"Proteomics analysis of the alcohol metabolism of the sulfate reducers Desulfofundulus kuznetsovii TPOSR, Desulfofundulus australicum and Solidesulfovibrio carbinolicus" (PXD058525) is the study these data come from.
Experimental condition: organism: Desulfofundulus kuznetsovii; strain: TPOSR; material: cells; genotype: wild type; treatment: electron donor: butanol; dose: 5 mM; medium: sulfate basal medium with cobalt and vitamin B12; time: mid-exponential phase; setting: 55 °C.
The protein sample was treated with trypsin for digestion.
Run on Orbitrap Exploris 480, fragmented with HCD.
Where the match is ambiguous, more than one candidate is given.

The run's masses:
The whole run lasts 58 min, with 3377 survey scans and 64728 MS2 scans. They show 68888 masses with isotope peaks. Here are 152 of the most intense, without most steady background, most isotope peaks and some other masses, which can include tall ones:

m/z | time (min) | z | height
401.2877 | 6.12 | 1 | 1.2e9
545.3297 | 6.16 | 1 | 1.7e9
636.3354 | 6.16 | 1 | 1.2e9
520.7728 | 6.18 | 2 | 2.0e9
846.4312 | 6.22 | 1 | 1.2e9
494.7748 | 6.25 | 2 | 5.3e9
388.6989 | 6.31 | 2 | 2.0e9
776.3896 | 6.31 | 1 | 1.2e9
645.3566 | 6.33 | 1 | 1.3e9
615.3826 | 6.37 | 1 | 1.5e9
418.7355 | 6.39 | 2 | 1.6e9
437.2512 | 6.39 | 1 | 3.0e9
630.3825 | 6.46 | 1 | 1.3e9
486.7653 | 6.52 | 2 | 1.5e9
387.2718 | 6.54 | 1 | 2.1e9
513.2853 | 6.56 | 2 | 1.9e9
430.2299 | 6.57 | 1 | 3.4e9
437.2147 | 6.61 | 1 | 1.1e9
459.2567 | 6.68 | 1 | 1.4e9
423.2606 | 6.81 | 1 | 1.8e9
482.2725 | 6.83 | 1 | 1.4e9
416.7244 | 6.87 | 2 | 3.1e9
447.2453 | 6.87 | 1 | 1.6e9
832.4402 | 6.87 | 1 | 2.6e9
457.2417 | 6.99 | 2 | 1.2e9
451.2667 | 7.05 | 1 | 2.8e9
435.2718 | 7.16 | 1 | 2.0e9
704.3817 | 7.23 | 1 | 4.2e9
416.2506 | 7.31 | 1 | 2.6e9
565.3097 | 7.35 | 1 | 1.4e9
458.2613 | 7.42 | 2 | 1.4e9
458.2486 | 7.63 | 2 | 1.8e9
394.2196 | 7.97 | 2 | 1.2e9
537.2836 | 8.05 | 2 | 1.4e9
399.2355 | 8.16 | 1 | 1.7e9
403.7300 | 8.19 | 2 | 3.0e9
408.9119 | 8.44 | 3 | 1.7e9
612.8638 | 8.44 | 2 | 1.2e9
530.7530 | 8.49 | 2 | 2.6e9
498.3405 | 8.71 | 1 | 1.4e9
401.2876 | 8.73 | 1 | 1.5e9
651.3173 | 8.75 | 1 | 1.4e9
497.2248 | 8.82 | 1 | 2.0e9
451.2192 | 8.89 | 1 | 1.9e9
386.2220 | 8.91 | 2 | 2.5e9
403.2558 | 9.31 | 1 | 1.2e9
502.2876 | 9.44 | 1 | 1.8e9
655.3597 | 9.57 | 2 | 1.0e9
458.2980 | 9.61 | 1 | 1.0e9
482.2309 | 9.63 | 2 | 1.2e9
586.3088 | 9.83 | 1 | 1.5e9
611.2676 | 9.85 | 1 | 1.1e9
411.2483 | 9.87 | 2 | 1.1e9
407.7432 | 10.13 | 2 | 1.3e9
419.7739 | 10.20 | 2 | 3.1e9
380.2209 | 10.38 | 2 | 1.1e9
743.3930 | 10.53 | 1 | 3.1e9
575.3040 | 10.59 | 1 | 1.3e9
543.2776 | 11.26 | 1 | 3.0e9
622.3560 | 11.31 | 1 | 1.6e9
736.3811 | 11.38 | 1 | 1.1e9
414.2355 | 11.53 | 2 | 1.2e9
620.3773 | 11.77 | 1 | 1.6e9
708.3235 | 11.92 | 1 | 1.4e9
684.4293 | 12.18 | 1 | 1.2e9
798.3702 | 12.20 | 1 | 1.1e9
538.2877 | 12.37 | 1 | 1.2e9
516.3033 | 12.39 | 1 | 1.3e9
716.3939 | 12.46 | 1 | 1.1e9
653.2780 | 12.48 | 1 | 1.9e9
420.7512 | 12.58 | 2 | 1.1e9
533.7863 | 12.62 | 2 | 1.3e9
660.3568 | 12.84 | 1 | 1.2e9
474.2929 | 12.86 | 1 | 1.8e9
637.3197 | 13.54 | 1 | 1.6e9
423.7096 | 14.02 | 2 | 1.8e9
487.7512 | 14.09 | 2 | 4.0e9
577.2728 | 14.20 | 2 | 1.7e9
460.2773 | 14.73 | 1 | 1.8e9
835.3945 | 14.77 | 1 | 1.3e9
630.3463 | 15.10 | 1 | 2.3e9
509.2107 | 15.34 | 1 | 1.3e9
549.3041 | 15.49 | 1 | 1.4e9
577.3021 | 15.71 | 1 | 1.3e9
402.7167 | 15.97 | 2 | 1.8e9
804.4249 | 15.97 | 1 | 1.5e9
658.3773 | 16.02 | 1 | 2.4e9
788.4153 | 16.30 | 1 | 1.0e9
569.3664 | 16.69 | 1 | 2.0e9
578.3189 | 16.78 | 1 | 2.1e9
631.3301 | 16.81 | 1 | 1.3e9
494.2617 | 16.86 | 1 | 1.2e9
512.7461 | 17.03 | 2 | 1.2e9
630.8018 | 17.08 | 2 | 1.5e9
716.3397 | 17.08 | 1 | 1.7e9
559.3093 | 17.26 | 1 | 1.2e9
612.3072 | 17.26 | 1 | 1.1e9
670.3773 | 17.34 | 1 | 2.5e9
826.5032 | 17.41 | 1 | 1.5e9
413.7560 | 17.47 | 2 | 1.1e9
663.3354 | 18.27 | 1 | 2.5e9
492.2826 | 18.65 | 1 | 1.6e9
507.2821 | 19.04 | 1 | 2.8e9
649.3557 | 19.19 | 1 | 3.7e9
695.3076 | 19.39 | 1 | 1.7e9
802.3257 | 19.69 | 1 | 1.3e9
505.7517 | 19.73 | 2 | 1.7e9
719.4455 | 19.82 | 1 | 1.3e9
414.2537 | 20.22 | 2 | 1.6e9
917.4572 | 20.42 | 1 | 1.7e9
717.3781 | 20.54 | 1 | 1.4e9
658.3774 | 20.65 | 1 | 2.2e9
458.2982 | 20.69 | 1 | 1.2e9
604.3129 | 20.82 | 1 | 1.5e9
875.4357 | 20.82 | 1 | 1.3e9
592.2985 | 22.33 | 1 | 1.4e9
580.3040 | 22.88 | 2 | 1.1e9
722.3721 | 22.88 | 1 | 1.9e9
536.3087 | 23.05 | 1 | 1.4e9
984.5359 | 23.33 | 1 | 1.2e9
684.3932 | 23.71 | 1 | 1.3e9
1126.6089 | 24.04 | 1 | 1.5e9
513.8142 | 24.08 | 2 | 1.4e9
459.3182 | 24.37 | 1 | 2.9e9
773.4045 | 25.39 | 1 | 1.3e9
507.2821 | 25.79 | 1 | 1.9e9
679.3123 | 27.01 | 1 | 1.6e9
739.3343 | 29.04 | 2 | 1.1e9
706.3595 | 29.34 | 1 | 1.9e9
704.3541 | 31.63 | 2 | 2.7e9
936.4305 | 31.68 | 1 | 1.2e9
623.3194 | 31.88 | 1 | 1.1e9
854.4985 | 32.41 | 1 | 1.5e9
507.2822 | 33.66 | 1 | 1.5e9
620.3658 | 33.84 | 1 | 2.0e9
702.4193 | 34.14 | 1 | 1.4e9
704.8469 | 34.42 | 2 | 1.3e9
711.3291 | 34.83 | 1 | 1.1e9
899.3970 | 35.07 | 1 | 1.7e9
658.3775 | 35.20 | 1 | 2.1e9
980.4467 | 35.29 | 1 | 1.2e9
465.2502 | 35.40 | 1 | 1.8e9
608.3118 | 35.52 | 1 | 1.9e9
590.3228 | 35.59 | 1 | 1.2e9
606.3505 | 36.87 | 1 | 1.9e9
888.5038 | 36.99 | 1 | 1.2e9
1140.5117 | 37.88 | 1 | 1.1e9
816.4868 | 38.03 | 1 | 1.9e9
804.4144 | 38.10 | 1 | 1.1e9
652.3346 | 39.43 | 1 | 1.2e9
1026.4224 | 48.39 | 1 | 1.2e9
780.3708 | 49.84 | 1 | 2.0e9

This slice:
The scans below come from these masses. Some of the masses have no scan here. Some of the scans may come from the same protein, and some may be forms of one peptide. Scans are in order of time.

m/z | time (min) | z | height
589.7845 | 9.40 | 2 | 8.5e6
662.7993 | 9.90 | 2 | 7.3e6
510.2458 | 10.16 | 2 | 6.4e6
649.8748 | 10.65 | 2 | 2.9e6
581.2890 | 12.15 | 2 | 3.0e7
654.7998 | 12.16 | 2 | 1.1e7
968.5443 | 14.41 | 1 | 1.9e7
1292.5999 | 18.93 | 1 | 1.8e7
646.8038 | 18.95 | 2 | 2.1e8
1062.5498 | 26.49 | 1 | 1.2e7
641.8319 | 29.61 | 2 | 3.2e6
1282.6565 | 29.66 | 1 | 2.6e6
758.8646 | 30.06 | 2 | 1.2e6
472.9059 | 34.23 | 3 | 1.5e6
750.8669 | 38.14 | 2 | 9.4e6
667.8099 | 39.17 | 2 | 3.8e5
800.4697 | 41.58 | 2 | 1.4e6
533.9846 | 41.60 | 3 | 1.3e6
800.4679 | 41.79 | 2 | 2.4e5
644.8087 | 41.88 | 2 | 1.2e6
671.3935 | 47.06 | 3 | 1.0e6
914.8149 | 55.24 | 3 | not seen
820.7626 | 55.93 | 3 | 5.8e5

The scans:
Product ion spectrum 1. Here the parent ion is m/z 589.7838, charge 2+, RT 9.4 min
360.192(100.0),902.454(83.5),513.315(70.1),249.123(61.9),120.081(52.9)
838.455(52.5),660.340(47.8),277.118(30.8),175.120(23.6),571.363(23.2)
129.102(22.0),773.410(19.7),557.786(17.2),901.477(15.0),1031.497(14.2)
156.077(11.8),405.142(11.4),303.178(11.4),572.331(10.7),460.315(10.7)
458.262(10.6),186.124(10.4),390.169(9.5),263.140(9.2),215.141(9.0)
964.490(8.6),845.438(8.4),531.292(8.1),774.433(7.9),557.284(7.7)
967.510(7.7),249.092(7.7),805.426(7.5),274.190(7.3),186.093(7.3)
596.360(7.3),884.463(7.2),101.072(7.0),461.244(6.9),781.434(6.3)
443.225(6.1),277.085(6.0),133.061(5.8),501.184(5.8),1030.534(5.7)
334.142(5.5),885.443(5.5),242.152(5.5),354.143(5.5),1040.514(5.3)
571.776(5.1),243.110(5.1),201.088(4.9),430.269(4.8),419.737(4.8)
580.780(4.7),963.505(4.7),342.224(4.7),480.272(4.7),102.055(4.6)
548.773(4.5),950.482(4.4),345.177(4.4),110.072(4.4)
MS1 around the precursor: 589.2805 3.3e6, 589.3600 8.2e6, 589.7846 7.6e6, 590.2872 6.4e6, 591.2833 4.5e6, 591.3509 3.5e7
Peak labels:
175.120,y1
274.190,y2
531.292,y4
660.340,y5
773.410,y6
901.477,y7
1030.534,y8
277.085,b2
405.142,b3
884.463,y7-NH3
249.092,a2
557.284,parent-CH4SO++
580.780,parent-NH3++
101.072,imm Q
102.055,imm E
557.786,parent-CH4SO++ isotope
Likeliest peptide: M(ox)EQIEQEVR at M+1 (almost certain, 99%)

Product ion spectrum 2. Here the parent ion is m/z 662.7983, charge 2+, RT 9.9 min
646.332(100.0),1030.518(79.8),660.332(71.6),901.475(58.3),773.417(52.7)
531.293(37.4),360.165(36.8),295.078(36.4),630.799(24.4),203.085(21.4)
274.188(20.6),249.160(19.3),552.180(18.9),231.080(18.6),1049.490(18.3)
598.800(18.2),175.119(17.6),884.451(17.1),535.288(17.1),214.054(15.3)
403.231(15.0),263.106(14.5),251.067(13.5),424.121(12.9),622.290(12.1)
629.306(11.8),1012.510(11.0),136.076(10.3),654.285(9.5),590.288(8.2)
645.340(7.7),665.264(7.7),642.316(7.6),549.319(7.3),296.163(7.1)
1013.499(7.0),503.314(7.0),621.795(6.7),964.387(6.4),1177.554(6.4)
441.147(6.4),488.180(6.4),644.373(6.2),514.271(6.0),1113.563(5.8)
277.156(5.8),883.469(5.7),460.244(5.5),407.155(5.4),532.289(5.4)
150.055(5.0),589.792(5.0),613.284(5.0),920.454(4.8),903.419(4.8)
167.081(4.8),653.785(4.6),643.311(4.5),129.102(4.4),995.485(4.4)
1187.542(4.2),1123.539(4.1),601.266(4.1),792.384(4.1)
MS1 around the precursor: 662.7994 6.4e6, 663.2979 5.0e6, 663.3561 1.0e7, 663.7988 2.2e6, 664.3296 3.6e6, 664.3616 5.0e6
Peak labels:
175.119,y1
274.188,y2
403.231,y3
531.293,y4
660.332,y5
773.417,y6
901.475,y7
1030.518,y8
1177.554,y9
295.078,b2
424.121,b3
552.180,b4
665.264,b5
642.316,y5-H2O
643.311,y5-NH3
883.469,y7-H2O
884.451,y7-NH3
1012.510,y8-H2O
1013.499,y8-NH3
231.080,b2-CH4SO
488.180,b4-CH4SO
601.266,b5-CH4SO
630.799,parent-CH4SO++
654.285,parent-NH3++
Likeliest peptide: M(ox)M(ox)EQIEQEVR (almost certain, 99%)

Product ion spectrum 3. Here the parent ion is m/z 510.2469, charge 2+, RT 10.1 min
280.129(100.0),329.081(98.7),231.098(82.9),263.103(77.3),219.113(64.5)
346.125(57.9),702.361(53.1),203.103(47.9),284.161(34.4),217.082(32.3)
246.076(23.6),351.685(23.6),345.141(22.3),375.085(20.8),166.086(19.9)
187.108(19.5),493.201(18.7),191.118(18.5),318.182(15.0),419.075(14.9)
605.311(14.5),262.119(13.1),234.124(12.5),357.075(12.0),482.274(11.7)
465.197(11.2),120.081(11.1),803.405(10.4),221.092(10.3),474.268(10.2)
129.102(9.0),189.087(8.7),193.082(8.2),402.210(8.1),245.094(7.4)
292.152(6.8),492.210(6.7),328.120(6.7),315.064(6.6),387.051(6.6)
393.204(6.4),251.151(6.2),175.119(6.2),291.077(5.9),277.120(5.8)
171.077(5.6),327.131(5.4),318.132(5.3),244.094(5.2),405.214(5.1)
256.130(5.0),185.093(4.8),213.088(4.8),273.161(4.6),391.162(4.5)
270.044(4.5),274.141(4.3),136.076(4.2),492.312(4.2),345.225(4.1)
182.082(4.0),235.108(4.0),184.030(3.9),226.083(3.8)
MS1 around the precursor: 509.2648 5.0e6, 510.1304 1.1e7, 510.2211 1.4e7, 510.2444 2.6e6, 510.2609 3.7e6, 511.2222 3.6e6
Peak labels:
175.119,y1
345.225,y3
474.268,y4
605.311,y5
702.361,y6
351.685,y6++
803.405,y7
402.210,y7++
217.082,b2
318.132,b3
393.204,y7-H2O++
189.087,a2
Likeliest peptide: TDTPMEVAR (almost certain, 99%)

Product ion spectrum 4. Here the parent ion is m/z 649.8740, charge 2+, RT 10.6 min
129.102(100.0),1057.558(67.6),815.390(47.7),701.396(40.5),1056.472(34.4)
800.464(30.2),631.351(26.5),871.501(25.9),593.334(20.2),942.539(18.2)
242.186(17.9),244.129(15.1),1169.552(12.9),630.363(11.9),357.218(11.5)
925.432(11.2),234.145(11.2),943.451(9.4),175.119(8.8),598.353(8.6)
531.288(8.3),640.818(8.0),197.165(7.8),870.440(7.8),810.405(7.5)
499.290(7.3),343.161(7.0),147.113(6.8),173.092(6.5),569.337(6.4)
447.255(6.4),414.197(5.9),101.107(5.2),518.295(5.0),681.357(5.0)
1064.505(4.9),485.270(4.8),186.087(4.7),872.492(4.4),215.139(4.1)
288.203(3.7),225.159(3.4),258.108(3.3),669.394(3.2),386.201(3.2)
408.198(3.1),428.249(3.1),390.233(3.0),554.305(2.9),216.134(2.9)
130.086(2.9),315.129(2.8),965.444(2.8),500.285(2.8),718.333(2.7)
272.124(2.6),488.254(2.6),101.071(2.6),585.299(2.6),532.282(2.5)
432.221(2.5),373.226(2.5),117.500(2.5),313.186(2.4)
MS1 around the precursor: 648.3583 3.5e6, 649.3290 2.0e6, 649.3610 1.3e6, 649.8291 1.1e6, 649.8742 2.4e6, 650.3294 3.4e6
Peak labels:
175.119,y1
432.221,y3
531.288,y4
630.363,y5
701.396,y6
800.464,y7
871.501,y8
942.539,y9
1057.558,y10
593.334,y11++
242.186,b2
357.218,b3
428.249,b4
499.290,b5
598.353,b6
669.394,b7
225.159,b2-NH3
554.305,b11-NH3++
216.134,KD-CO internal
244.129,KD internal
258.108,QE internal
313.186,AAVA internal
386.201,KDAA internal
101.071,imm Q
101.107,imm K
Likeliest peptide: LKDAAVAVVQER (almost certain, 99%)

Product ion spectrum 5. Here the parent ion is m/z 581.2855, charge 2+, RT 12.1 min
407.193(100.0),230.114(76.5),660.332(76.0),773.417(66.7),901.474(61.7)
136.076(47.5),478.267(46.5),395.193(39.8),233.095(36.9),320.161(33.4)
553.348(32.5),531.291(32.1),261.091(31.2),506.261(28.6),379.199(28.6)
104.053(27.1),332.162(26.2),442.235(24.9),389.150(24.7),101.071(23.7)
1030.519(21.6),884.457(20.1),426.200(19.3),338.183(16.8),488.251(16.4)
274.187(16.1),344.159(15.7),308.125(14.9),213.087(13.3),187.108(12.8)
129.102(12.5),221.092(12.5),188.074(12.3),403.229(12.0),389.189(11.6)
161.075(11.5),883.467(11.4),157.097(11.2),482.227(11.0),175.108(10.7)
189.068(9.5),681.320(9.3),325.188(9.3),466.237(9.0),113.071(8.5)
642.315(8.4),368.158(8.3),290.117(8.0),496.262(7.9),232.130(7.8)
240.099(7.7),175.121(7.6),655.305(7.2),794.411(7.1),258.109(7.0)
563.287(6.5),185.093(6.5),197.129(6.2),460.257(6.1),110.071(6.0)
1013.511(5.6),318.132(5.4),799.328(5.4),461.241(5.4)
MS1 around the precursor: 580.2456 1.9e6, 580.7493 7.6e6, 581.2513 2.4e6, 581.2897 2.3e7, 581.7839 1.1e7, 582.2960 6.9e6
Relative to scan 2, this peptide measures about 163.03 Da lighter. The peaks in common include scan 2's y1, y2, y3, y4, y5, y6, y7 and y8. Shifted by that mass: that scan's b3 to 261.091 (b2 here), b4 to 389.150 (b3 here).
Peak labels:
175.121,y1
274.187,y2
403.229,y3
531.291,y4
660.332,y5
773.417,y6
901.474,y7
1030.519,y8
261.091,b2
389.150,b3
642.315,y5-H2O
883.467,y7-H2O
884.457,y7-NH3
442.235,y7-H2O++
233.095,a2
101.071,imm Q
104.053,imm M
Likeliest peptide: MEQIEQEVR (almost certain, 99%)

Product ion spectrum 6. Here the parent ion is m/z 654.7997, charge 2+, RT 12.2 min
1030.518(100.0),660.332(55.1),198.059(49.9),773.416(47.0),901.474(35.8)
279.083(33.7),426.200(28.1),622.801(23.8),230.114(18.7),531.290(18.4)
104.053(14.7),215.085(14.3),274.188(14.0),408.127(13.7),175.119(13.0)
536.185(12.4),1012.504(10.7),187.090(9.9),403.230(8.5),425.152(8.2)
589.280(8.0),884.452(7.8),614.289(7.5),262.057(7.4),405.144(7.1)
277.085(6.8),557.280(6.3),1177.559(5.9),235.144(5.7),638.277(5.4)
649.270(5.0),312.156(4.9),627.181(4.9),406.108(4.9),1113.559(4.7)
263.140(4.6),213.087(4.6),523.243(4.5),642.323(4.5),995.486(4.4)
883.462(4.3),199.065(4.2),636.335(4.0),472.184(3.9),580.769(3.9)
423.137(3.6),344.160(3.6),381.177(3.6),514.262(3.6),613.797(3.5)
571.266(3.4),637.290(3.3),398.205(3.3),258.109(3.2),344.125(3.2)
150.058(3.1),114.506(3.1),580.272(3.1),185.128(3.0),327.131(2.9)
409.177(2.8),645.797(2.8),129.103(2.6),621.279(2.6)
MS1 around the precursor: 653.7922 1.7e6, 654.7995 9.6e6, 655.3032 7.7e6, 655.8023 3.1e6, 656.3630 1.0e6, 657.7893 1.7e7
Against scan 2, the neutral mass is about 16.00 Da lighter. Shared peaks include that scan's y2, y3, y4, y5, y6, y7, y8 and y9. Shifted by that mass: scan 2's b2 to 279.083, b3 to 408.127, b4 to 536.185, b5 to 649.270.
Peak labels:
175.119,y1
274.188,y2
403.230,y3
531.290,y4
660.332,y5
773.416,y6
901.474,y7
1030.518,y8
1177.559,y9
589.280,y9++
279.083,b2
408.127,b3
536.185,b4
649.270,b5
514.262,y4-NH3
642.323,y5-H2O
883.462,y7-H2O
884.452,y7-NH3
1012.504,y8-H2O
1113.559,y9-CH4SO
557.280,y9-CH4SO++
580.272,y9-H2O++
580.769,y9-NH3++
215.085,b2-CH4SO
344.125,b3-CH4SO
472.184,b4-CH4SO
621.279,a5
622.801,parent-CH4SO++
645.797,parent-H2O++
230.114,EQ-CO internal
258.109,EQ internal
277.085,M(ox)E internal
405.144,M(ox)EQ internal
104.053,imm M
Likeliest peptide: MM(ox)EQIEQEVR (almost certain, 98%)

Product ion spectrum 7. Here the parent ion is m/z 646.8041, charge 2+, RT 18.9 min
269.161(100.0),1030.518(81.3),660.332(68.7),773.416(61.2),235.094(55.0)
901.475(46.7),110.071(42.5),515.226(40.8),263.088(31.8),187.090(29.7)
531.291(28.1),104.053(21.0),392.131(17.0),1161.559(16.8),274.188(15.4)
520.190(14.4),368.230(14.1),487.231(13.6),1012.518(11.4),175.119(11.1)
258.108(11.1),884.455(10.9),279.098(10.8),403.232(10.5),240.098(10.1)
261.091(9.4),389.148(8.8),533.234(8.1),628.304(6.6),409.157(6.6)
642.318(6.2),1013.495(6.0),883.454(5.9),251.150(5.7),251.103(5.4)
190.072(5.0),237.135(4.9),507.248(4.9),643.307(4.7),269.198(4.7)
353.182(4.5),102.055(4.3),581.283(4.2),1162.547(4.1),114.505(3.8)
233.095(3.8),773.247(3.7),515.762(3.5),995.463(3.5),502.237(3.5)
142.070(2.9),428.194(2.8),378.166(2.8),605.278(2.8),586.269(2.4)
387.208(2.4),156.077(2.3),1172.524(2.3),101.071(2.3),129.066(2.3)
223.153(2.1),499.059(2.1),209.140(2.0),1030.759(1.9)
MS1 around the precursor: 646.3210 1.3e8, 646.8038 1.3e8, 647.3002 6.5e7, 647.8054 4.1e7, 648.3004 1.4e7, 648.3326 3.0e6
Against scan 6, the neutral mass is about 15.99 Da lighter. Recurring here: that scan's y1, y2, y3, y4, y5, y6, y7 and y8. Shifted by that mass, divided by the ion's charge: that scan's b2 to 263.088, b3 to 392.131, b4 to 520.190, y9 to 1161.559, y9++ to 581.283.
Peak labels:
175.119,y1
274.188,y2
403.232,y3
531.291,y4
660.332,y5
773.416,y6
387.208,y6++
901.475,y7
1030.518,y8
515.762,y8++
1161.559,y9
581.283,y9++
263.088,b2
392.131,b3
520.190,b4
642.318,y5-H2O
643.307,y5-NH3
884.455,y7-NH3
1013.495,y8-NH3
507.248,y8-NH3++
235.094,a2
233.095,ME-CO internal
240.098,EQ-H2O internal
258.108,EQ internal
261.091,ME internal
389.148,MEQ internal
502.237,MEQI internal
101.071,imm Q
102.055,imm E
104.053,imm M
Likeliest peptide: MMEQIEQEVR (almost certain, 99%)

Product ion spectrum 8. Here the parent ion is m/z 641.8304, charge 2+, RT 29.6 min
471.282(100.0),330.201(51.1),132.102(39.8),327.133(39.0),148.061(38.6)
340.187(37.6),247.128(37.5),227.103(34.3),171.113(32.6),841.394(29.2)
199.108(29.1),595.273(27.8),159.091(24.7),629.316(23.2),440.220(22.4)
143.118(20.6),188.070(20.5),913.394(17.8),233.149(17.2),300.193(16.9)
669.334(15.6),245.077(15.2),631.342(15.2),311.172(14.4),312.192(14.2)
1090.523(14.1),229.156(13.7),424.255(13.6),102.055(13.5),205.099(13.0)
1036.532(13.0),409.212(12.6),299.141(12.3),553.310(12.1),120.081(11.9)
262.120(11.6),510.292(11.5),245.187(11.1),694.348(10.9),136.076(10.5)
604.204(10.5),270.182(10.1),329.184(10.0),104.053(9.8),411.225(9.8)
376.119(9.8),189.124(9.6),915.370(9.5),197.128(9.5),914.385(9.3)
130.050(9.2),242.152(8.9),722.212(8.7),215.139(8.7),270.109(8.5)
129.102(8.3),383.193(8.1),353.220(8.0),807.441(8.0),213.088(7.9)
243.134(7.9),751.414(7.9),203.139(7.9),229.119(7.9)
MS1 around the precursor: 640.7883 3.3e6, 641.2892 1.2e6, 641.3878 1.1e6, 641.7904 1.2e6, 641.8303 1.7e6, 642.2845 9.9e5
Peak labels:
148.061,y1
247.128,y2
629.316,y6
841.394,y8
171.113,b2
242.152,b3
329.184,b4
1036.532,b11
130.050,y1-H2O
229.119,y2-H2O
311.172,b4-H2O
424.255,b5-H2O
143.118,a2
383.193,PVGE internal
409.212,PDPV internal
595.273,PDPVGE internal
102.055,imm E
Likeliest peptide: AVASLPDPVGEVE (almost certain, 99%)

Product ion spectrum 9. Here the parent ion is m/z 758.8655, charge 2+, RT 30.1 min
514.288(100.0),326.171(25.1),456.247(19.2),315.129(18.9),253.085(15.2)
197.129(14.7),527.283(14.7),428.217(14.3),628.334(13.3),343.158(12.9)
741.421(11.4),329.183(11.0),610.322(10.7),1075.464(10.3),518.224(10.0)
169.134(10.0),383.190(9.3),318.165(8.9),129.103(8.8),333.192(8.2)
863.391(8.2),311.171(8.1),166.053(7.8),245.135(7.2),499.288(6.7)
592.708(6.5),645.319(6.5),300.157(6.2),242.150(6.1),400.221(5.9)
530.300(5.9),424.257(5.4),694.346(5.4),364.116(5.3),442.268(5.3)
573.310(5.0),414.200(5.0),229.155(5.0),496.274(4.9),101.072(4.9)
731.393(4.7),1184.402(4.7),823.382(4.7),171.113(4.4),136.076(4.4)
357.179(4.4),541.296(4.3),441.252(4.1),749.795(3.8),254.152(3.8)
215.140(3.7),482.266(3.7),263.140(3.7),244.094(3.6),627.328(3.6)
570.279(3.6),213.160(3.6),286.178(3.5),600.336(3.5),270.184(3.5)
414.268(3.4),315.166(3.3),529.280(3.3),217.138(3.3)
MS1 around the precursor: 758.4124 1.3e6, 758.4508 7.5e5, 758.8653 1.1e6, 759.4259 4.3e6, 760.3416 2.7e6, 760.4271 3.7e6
Against scan 8, this peptide measures about 234.07 Da heavier. Recurring here: scan 8's b2, b3 and b4. Moved by the same mass: that scan's y6 to 863.391 (y8 here), y8 to 1075.464 (y10 here).
Peak labels:
166.053,y1
253.085,y2
863.391,y8
1075.464,y10
171.113,b2
242.150,b3
329.183,b4
442.268,b5
364.116,y3-H2O
311.171,b4-H2O
424.257,b5-H2O
Likeliest peptide: AVASLPDPVGEVESM(ox) (almost certain, 99%)

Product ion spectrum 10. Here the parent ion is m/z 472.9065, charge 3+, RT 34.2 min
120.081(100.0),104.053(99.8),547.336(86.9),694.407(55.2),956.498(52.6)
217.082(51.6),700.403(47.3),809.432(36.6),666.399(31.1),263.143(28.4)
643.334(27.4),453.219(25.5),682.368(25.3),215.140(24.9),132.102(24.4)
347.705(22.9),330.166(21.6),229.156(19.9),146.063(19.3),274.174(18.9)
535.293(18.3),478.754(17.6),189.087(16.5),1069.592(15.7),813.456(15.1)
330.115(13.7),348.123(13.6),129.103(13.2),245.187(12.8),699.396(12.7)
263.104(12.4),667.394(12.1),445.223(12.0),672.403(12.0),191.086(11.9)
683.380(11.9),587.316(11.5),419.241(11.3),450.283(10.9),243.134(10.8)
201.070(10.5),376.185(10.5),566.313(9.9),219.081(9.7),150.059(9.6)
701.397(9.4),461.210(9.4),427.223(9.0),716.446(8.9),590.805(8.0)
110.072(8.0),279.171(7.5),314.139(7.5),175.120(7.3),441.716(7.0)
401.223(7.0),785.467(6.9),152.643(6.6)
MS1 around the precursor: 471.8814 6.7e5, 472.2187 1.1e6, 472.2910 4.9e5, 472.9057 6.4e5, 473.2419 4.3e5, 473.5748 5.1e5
Peak labels:
450.283,y3
547.336,y4
274.174,y4++
694.407,y5
347.705,y5++
809.432,y6
956.498,y7
478.754,y7++
1069.592,y8
535.293,y8++
643.334,y10++
219.081,b2
348.123,b3
461.210,b4
129.103,y1-H2O
590.805,y9-H2O++
201.070,b2-H2O
330.115,b3-H2O
191.086,a2
189.087,SE-CO internal
215.140,EI-CO internal
217.082,SE internal
243.134,EI internal
263.104,FD internal
330.166,SEI internal
376.185,IFD internal
104.053,imm M
120.081,imm F
Likeliest peptide: MSEIFDFPFRK (almost certain, 99%)

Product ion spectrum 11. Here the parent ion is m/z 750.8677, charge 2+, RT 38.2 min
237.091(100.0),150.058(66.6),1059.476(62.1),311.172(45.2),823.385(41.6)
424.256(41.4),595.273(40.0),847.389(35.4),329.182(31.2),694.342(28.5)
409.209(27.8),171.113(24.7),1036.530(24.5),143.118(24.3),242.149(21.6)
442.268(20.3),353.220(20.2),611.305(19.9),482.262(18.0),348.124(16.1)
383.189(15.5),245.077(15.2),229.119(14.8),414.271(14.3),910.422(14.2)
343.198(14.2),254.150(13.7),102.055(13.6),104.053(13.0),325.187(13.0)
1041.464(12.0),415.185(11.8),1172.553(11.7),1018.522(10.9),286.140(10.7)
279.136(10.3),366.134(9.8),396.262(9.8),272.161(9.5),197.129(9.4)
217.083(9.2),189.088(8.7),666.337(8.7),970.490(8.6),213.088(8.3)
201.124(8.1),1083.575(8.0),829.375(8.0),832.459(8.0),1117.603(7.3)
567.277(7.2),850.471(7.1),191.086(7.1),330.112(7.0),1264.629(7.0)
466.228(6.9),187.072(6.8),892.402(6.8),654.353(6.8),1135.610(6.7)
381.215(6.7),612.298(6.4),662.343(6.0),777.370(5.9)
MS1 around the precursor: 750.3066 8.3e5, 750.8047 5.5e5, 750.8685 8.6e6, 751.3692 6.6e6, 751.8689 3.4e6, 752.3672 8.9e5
Relative to scan 9, the neutral mass is about 16.00 Da lighter. The peaks in common include scan 9's b2, b3, b4 and b5. Moved by the same mass: that scan's y1 to 150.058, y2 to 237.091, y8 to 847.389, y10 to 1059.476.
Peak labels:
150.058,y1
237.091,y2
366.134,y3
847.389,y8
1059.476,y10
1172.553,y11
171.113,b2
242.149,b3
329.182,b4
442.268,b5
654.353,b7
850.471,b9
1036.530,b11
1135.610,b12
348.124,y3-H2O
829.375,y8-H2O
1041.464,y10-H2O
311.172,b4-H2O
424.256,b5-H2O
832.459,b9-H2O
1018.522,b11-H2O
1117.603,b12-H2O
143.118,a2
414.271,a5
187.072,GE internal
189.088,ES-CO internal
197.129,PV internal
201.124,SL internal
213.088,PD internal
217.083,ES internal
229.119,EV internal
254.150,PVG internal
272.161,ASL internal
286.140,VGE internal
409.209,PDPV internal
415.185,GEVE internal
466.228,PDPVG internal
482.262,PVGEV internal
595.273,PDPVGE internal
611.305,PVGEVE internal
102.055,imm E
104.053,imm M
Likeliest peptide: AVASLPDPVGEVESM (almost certain, 99%)

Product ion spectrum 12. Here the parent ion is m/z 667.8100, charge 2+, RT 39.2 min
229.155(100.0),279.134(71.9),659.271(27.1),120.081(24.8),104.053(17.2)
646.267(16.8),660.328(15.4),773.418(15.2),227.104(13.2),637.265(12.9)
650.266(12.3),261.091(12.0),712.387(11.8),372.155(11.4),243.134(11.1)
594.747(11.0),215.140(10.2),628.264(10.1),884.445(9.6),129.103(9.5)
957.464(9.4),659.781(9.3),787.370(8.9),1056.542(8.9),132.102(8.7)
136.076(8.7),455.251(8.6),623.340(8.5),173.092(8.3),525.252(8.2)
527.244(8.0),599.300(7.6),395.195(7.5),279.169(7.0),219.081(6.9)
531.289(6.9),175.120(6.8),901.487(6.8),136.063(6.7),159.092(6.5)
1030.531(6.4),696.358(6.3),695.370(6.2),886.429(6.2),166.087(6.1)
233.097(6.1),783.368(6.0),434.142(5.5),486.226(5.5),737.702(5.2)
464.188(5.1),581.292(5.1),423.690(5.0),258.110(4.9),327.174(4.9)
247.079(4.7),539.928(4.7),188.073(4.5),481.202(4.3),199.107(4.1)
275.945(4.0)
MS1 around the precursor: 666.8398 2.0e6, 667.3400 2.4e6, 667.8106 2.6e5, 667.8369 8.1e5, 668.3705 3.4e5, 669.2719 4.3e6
Relative to scan 7, the neutral mass is about 42.01 Da heavier. Shared peaks include scan 7's y1, y4, y5, y6, y7, y8 and y9++. Moved by the same mass: scan 7's b3 to 434.142.
Peak labels:
175.120,y1
531.289,y4
660.328,y5
773.418,y6
901.487,y7
1030.531,y8
581.292,y9++
434.142,b3
884.445,y7-NH3
104.053,imm M
Likeliest peptide: (ac)-MMEQIEQEVR (highly likely, 90%)

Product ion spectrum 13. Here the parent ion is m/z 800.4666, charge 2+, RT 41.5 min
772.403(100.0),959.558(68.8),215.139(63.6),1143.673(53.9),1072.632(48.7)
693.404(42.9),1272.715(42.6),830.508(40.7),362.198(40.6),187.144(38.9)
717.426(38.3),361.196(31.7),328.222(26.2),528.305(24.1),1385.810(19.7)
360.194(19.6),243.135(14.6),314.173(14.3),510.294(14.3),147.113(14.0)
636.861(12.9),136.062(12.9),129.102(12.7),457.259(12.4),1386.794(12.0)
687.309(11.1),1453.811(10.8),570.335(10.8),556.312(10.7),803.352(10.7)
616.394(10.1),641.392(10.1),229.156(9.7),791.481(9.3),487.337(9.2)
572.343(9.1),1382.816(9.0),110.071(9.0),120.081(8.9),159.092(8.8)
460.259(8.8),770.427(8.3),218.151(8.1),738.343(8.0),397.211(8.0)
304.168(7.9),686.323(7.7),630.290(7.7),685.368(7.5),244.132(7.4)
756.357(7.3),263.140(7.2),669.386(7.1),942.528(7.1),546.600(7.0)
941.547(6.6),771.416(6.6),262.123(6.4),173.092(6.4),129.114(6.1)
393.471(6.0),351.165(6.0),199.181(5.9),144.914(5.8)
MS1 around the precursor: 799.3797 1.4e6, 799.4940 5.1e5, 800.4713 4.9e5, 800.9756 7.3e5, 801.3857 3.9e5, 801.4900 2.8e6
Peak labels:
147.113,y1
218.151,y2
487.337,y4
717.426,y6
830.508,y7
959.558,y8
1072.632,y9
1143.673,y10
572.343,y10++
1272.715,y11
636.861,y11++
1385.810,y12
693.404,y12++
215.139,b2
328.222,b3
457.259,b4
528.305,b5
641.392,b6
770.427,b7
1453.811,b13
129.102,y1-H2O
941.547,y8-H2O
942.528,y8-NH3
510.294,b5-H2O
187.144,a2
243.135,LE internal
314.173,LEA internal
129.114,imm R
Likeliest peptide: TLLEALEITERLAK (highly likely, 90%)

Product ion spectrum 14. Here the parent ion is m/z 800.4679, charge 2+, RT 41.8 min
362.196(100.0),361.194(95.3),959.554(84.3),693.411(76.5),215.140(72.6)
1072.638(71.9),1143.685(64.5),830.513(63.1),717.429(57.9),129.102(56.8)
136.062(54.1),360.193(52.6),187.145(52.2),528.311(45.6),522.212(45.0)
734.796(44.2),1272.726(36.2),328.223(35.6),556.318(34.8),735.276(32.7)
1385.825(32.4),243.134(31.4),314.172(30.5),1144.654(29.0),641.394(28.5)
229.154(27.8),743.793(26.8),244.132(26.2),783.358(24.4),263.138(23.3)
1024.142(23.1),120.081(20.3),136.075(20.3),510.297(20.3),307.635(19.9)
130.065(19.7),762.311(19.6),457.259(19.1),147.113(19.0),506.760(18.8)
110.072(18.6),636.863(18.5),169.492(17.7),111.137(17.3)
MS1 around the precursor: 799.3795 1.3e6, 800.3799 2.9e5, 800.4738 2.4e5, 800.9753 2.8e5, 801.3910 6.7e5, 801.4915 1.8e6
Same precursor as scan 13 and at about the same time. Shared peaks include scan 13's y7, y8, y9, y10, y11, y11++, y12 and y12++.
Peak labels:
147.113,y1
717.429,y6
830.513,y7
959.554,y8
1072.638,y9
1143.685,y10
1272.726,y11
636.863,y11++
1385.825,y12
693.411,y12++
215.140,b2
328.223,b3
457.259,b4
528.311,b5
641.394,b6
129.102,y1-H2O
510.297,b5-H2O
187.145,a2
243.134,LE internal
314.172,LEA internal
Likeliest peptide: TLLEALEITERLAK (almost certain, 99%)

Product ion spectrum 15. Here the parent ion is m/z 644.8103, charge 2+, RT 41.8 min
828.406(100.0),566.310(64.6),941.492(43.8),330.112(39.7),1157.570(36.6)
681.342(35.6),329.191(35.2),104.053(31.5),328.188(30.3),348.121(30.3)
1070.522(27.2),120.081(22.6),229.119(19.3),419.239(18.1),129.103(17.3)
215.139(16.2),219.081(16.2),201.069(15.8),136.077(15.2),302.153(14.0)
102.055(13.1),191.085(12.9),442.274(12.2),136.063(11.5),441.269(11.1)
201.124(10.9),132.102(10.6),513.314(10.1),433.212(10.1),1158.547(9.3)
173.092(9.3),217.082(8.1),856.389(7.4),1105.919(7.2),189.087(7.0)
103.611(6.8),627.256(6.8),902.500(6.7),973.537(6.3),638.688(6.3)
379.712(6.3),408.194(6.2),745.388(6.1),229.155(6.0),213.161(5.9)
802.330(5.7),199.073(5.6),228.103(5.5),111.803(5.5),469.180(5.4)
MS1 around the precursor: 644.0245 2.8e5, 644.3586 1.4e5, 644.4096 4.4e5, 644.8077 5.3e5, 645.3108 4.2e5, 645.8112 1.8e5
Against scan 10, this peptide measures about 128.09 Da lighter. Recurring here: that scan's b2 and b3. Shifted by that mass: scan 10's y4 to 419.239 (y3 here), y5 to 566.310 (y4 here), y6 to 681.342 (y5 here), y7 to 828.406 (y6 here), y8 to 941.492 (y7 here).
Peak labels:
419.239,y3
566.310,y4
681.342,y5
828.406,y6
941.492,y7
1070.522,y8
1157.570,y9
219.081,b2
348.121,b3
201.069,b2-H2O
330.112,b3-H2O
191.085,a2
189.087,SE-CO internal
199.073,SE-H2O internal
217.082,SE internal
102.055,imm E
104.053,imm M
120.081,imm F
Likeliest peptide: MSEIFDFPFR (highly likely, 90%)

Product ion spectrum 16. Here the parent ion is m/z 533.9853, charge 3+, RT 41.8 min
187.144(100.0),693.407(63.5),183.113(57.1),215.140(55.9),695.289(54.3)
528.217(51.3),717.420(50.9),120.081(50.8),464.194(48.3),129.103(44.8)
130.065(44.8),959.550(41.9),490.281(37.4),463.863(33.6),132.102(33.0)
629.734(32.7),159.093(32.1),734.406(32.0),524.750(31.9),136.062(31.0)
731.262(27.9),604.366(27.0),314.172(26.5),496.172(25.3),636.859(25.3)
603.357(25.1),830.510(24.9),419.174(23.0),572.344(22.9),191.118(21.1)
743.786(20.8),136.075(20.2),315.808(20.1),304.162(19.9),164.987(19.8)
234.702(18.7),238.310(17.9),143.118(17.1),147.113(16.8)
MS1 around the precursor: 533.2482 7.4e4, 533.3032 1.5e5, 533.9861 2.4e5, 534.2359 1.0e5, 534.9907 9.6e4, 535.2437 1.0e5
Same neutral mass as scan 14, at another charge and at about the same time. Recurring here: that scan's b2, y1, y6, y7, y8, y11++ and y12++.
Peak labels:
147.113,y1
717.420,y6
830.510,y7
959.550,y8
572.344,y10++
636.859,y11++
693.407,y12++
215.140,b2
129.103,y1-H2O
187.144,a2
314.172,LEA internal
Likeliest peptide: TLLEALEITERLAK (almost certain, 99%)

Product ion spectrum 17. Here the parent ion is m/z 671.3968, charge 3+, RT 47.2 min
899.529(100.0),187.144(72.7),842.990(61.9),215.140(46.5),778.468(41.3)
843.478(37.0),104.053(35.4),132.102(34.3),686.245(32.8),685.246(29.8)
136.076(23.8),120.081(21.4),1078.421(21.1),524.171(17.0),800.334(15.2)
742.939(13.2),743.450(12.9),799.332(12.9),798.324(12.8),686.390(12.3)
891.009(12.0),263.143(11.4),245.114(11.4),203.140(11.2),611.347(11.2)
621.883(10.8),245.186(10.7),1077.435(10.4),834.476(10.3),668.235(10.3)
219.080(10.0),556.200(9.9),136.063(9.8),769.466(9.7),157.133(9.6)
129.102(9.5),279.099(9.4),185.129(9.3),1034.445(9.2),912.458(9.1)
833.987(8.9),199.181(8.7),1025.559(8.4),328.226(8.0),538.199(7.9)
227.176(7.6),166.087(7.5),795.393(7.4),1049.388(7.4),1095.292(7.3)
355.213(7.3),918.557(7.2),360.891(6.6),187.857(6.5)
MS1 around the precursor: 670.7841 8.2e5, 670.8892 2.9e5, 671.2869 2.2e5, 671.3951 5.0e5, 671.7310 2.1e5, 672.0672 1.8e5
Compared with scan 16, this peptide measures about 412.23 Da heavier. Shared peaks include that scan's b2. Shifted by that mass, divided by the ion's charge: scan 16's y10++ to 778.468 (y14++ here), y11++ to 842.990 (y15++ here), y12++ to 899.529 (y16++ here).
Peak labels:
621.883,y11++
742.939,y13++
778.468,y14++
842.990,y15++
899.529,y16++
215.140,b2
328.226,b3
129.102,y1-H2O
769.466,y14-H2O++
833.987,y15-H2O++
834.476,y15-NH3++
891.009,y16-NH3++
187.144,a2
157.133,AL-CO internal
185.129,AL internal
199.181,LL-CO internal
227.176,LL internal
Likeliest peptide: TLLEALEITERLAKIGNK (highly likely, 90%)

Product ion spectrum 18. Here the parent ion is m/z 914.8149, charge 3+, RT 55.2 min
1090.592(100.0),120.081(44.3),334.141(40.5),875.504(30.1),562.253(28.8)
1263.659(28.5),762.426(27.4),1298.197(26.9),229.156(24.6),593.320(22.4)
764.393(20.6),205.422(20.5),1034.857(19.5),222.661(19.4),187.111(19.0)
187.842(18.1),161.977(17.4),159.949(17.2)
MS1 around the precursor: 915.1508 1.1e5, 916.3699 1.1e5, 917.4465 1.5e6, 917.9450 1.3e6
Peak labels:
762.426,y6
875.504,y7
593.320,y9++
1090.592,y19++
334.141,b3
562.253,b5
120.081,imm F
Likeliest peptide: FADVEPQVKEITGAAYFIMNKLEK at M+1 (about even, 60%); alternatively none of these (about even, 40%)

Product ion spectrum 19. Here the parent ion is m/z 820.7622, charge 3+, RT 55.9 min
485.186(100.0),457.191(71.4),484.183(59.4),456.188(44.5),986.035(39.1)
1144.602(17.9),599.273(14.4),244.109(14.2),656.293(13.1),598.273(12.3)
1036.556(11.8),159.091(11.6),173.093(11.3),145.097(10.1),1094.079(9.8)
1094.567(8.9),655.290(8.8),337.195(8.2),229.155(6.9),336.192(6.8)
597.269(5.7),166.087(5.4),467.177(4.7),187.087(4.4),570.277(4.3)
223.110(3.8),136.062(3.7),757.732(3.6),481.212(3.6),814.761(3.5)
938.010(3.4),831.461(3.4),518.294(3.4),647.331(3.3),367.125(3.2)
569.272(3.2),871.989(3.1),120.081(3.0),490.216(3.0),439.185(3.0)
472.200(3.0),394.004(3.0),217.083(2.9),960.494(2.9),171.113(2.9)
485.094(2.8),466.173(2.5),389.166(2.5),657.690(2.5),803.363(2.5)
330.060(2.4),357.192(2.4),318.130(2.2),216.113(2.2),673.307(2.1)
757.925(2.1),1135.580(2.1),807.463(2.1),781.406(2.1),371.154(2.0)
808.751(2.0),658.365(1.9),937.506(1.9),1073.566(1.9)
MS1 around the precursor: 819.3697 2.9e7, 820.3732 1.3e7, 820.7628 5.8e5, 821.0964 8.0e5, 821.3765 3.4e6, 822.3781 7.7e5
Peak labels:
518.294,y4
647.331,y5
831.461,y7
960.494,y8
1073.566,y9
757.925,y13++
807.463,y14++
871.989,y15++
937.506,y16++
986.035,y17++
1036.556,y18++
1094.079,y19++
1144.602,y20++
173.093,b2
389.166,b4
490.216,b5
1135.580,y20-H2O++
371.154,b4-H2O
472.200,b5-H2O
145.097,a2
814.761,parent-H2O+++
318.130,TDT internal
938.010,y16++ isotope
Likeliest peptide: TATDTPMEVARTLLEALEITER (almost certain, 99%)

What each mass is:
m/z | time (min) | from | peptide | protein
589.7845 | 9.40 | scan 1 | M(ox)EQIEQEVR at M+1 | proA
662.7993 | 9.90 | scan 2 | M(ox)M(ox)EQIEQEVR | proA
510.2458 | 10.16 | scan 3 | TDTPMEVAR | Formiminotetrahydrofolate cyclodeaminase (A0A1M6I5P9)
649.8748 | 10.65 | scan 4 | LKDAAVAVVQER | Formiminotetrahydrofolate cyclodeaminase (A0A1M6I5P9)
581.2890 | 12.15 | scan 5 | MEQIEQEVR | proA
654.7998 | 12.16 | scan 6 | MM(ox)EQIEQEVR | proA
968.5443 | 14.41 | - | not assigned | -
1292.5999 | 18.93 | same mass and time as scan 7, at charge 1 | MMEQIEQEVR | proA
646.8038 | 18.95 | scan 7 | MMEQIEQEVR | proA
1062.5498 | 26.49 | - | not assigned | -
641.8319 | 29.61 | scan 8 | AVASLPDPVGEVE | proA
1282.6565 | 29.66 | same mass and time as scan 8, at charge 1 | AVASLPDPVGEVE | proA
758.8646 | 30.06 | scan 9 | AVASLPDPVGEVESM(ox) | proA
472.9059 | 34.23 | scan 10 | MSEIFDFPFRK | Formiminotetrahydrofolate cyclodeaminase (A0A1M6I5P9)
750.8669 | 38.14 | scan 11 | AVASLPDPVGEVESM | proA
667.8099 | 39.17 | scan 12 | (ac)-MMEQIEQEVR | proA
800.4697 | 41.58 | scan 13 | TLLEALEITERLAK | Formiminotetrahydrofolate cyclodeaminase (A0A1M6I5P9)
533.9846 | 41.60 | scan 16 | TLLEALEITERLAK | Formiminotetrahydrofolate cyclodeaminase (A0A1M6I5P9)
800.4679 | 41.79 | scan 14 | TLLEALEITERLAK | Formiminotetrahydrofolate cyclodeaminase (A0A1M6I5P9)
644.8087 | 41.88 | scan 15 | MSEIFDFPFR | Formiminotetrahydrofolate cyclodeaminase (A0A1M6I5P9)
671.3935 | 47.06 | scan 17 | TLLEALEITERLAKIGNK | Formiminotetrahydrofolate cyclodeaminase (A0A1M6I5P9)
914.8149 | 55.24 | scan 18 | FADVEPQVKEITGAAYFIMNKLEK at M+1 (uncertain) | a variant or close relative of Formiminotetrahydrofolate cyclodeaminase (A0A1M6I5P9), if the peptide is right
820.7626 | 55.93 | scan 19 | TATDTPMEVARTLLEALEITER | Formiminotetrahydrofolate cyclodeaminase (A0A1M6I5P9)

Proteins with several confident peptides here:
- Scans 1, 2, 5, 6, 7, 8, 9, 11 and 12: 4 peptides of Gamma-glutamyl phosphate reductase (proA, A0A1M6FHS5, Desulfofundulus thermosubterraneus). These scans cover residues 1-10 and 89-103 of its 420 residues.
- Scans 3, 4, 10, 13, 14, 15, 16, 17 and 19: 7 peptides of Formiminotetrahydrofolate cyclodeaminase (SAMN02745219_02209, A0A1M6I5P9, Desulfofundulus thermosubterraneus). These scans cover residues 1-11, 115-143 and 197-208 of its 210 residues. Scan 18 may belong here too.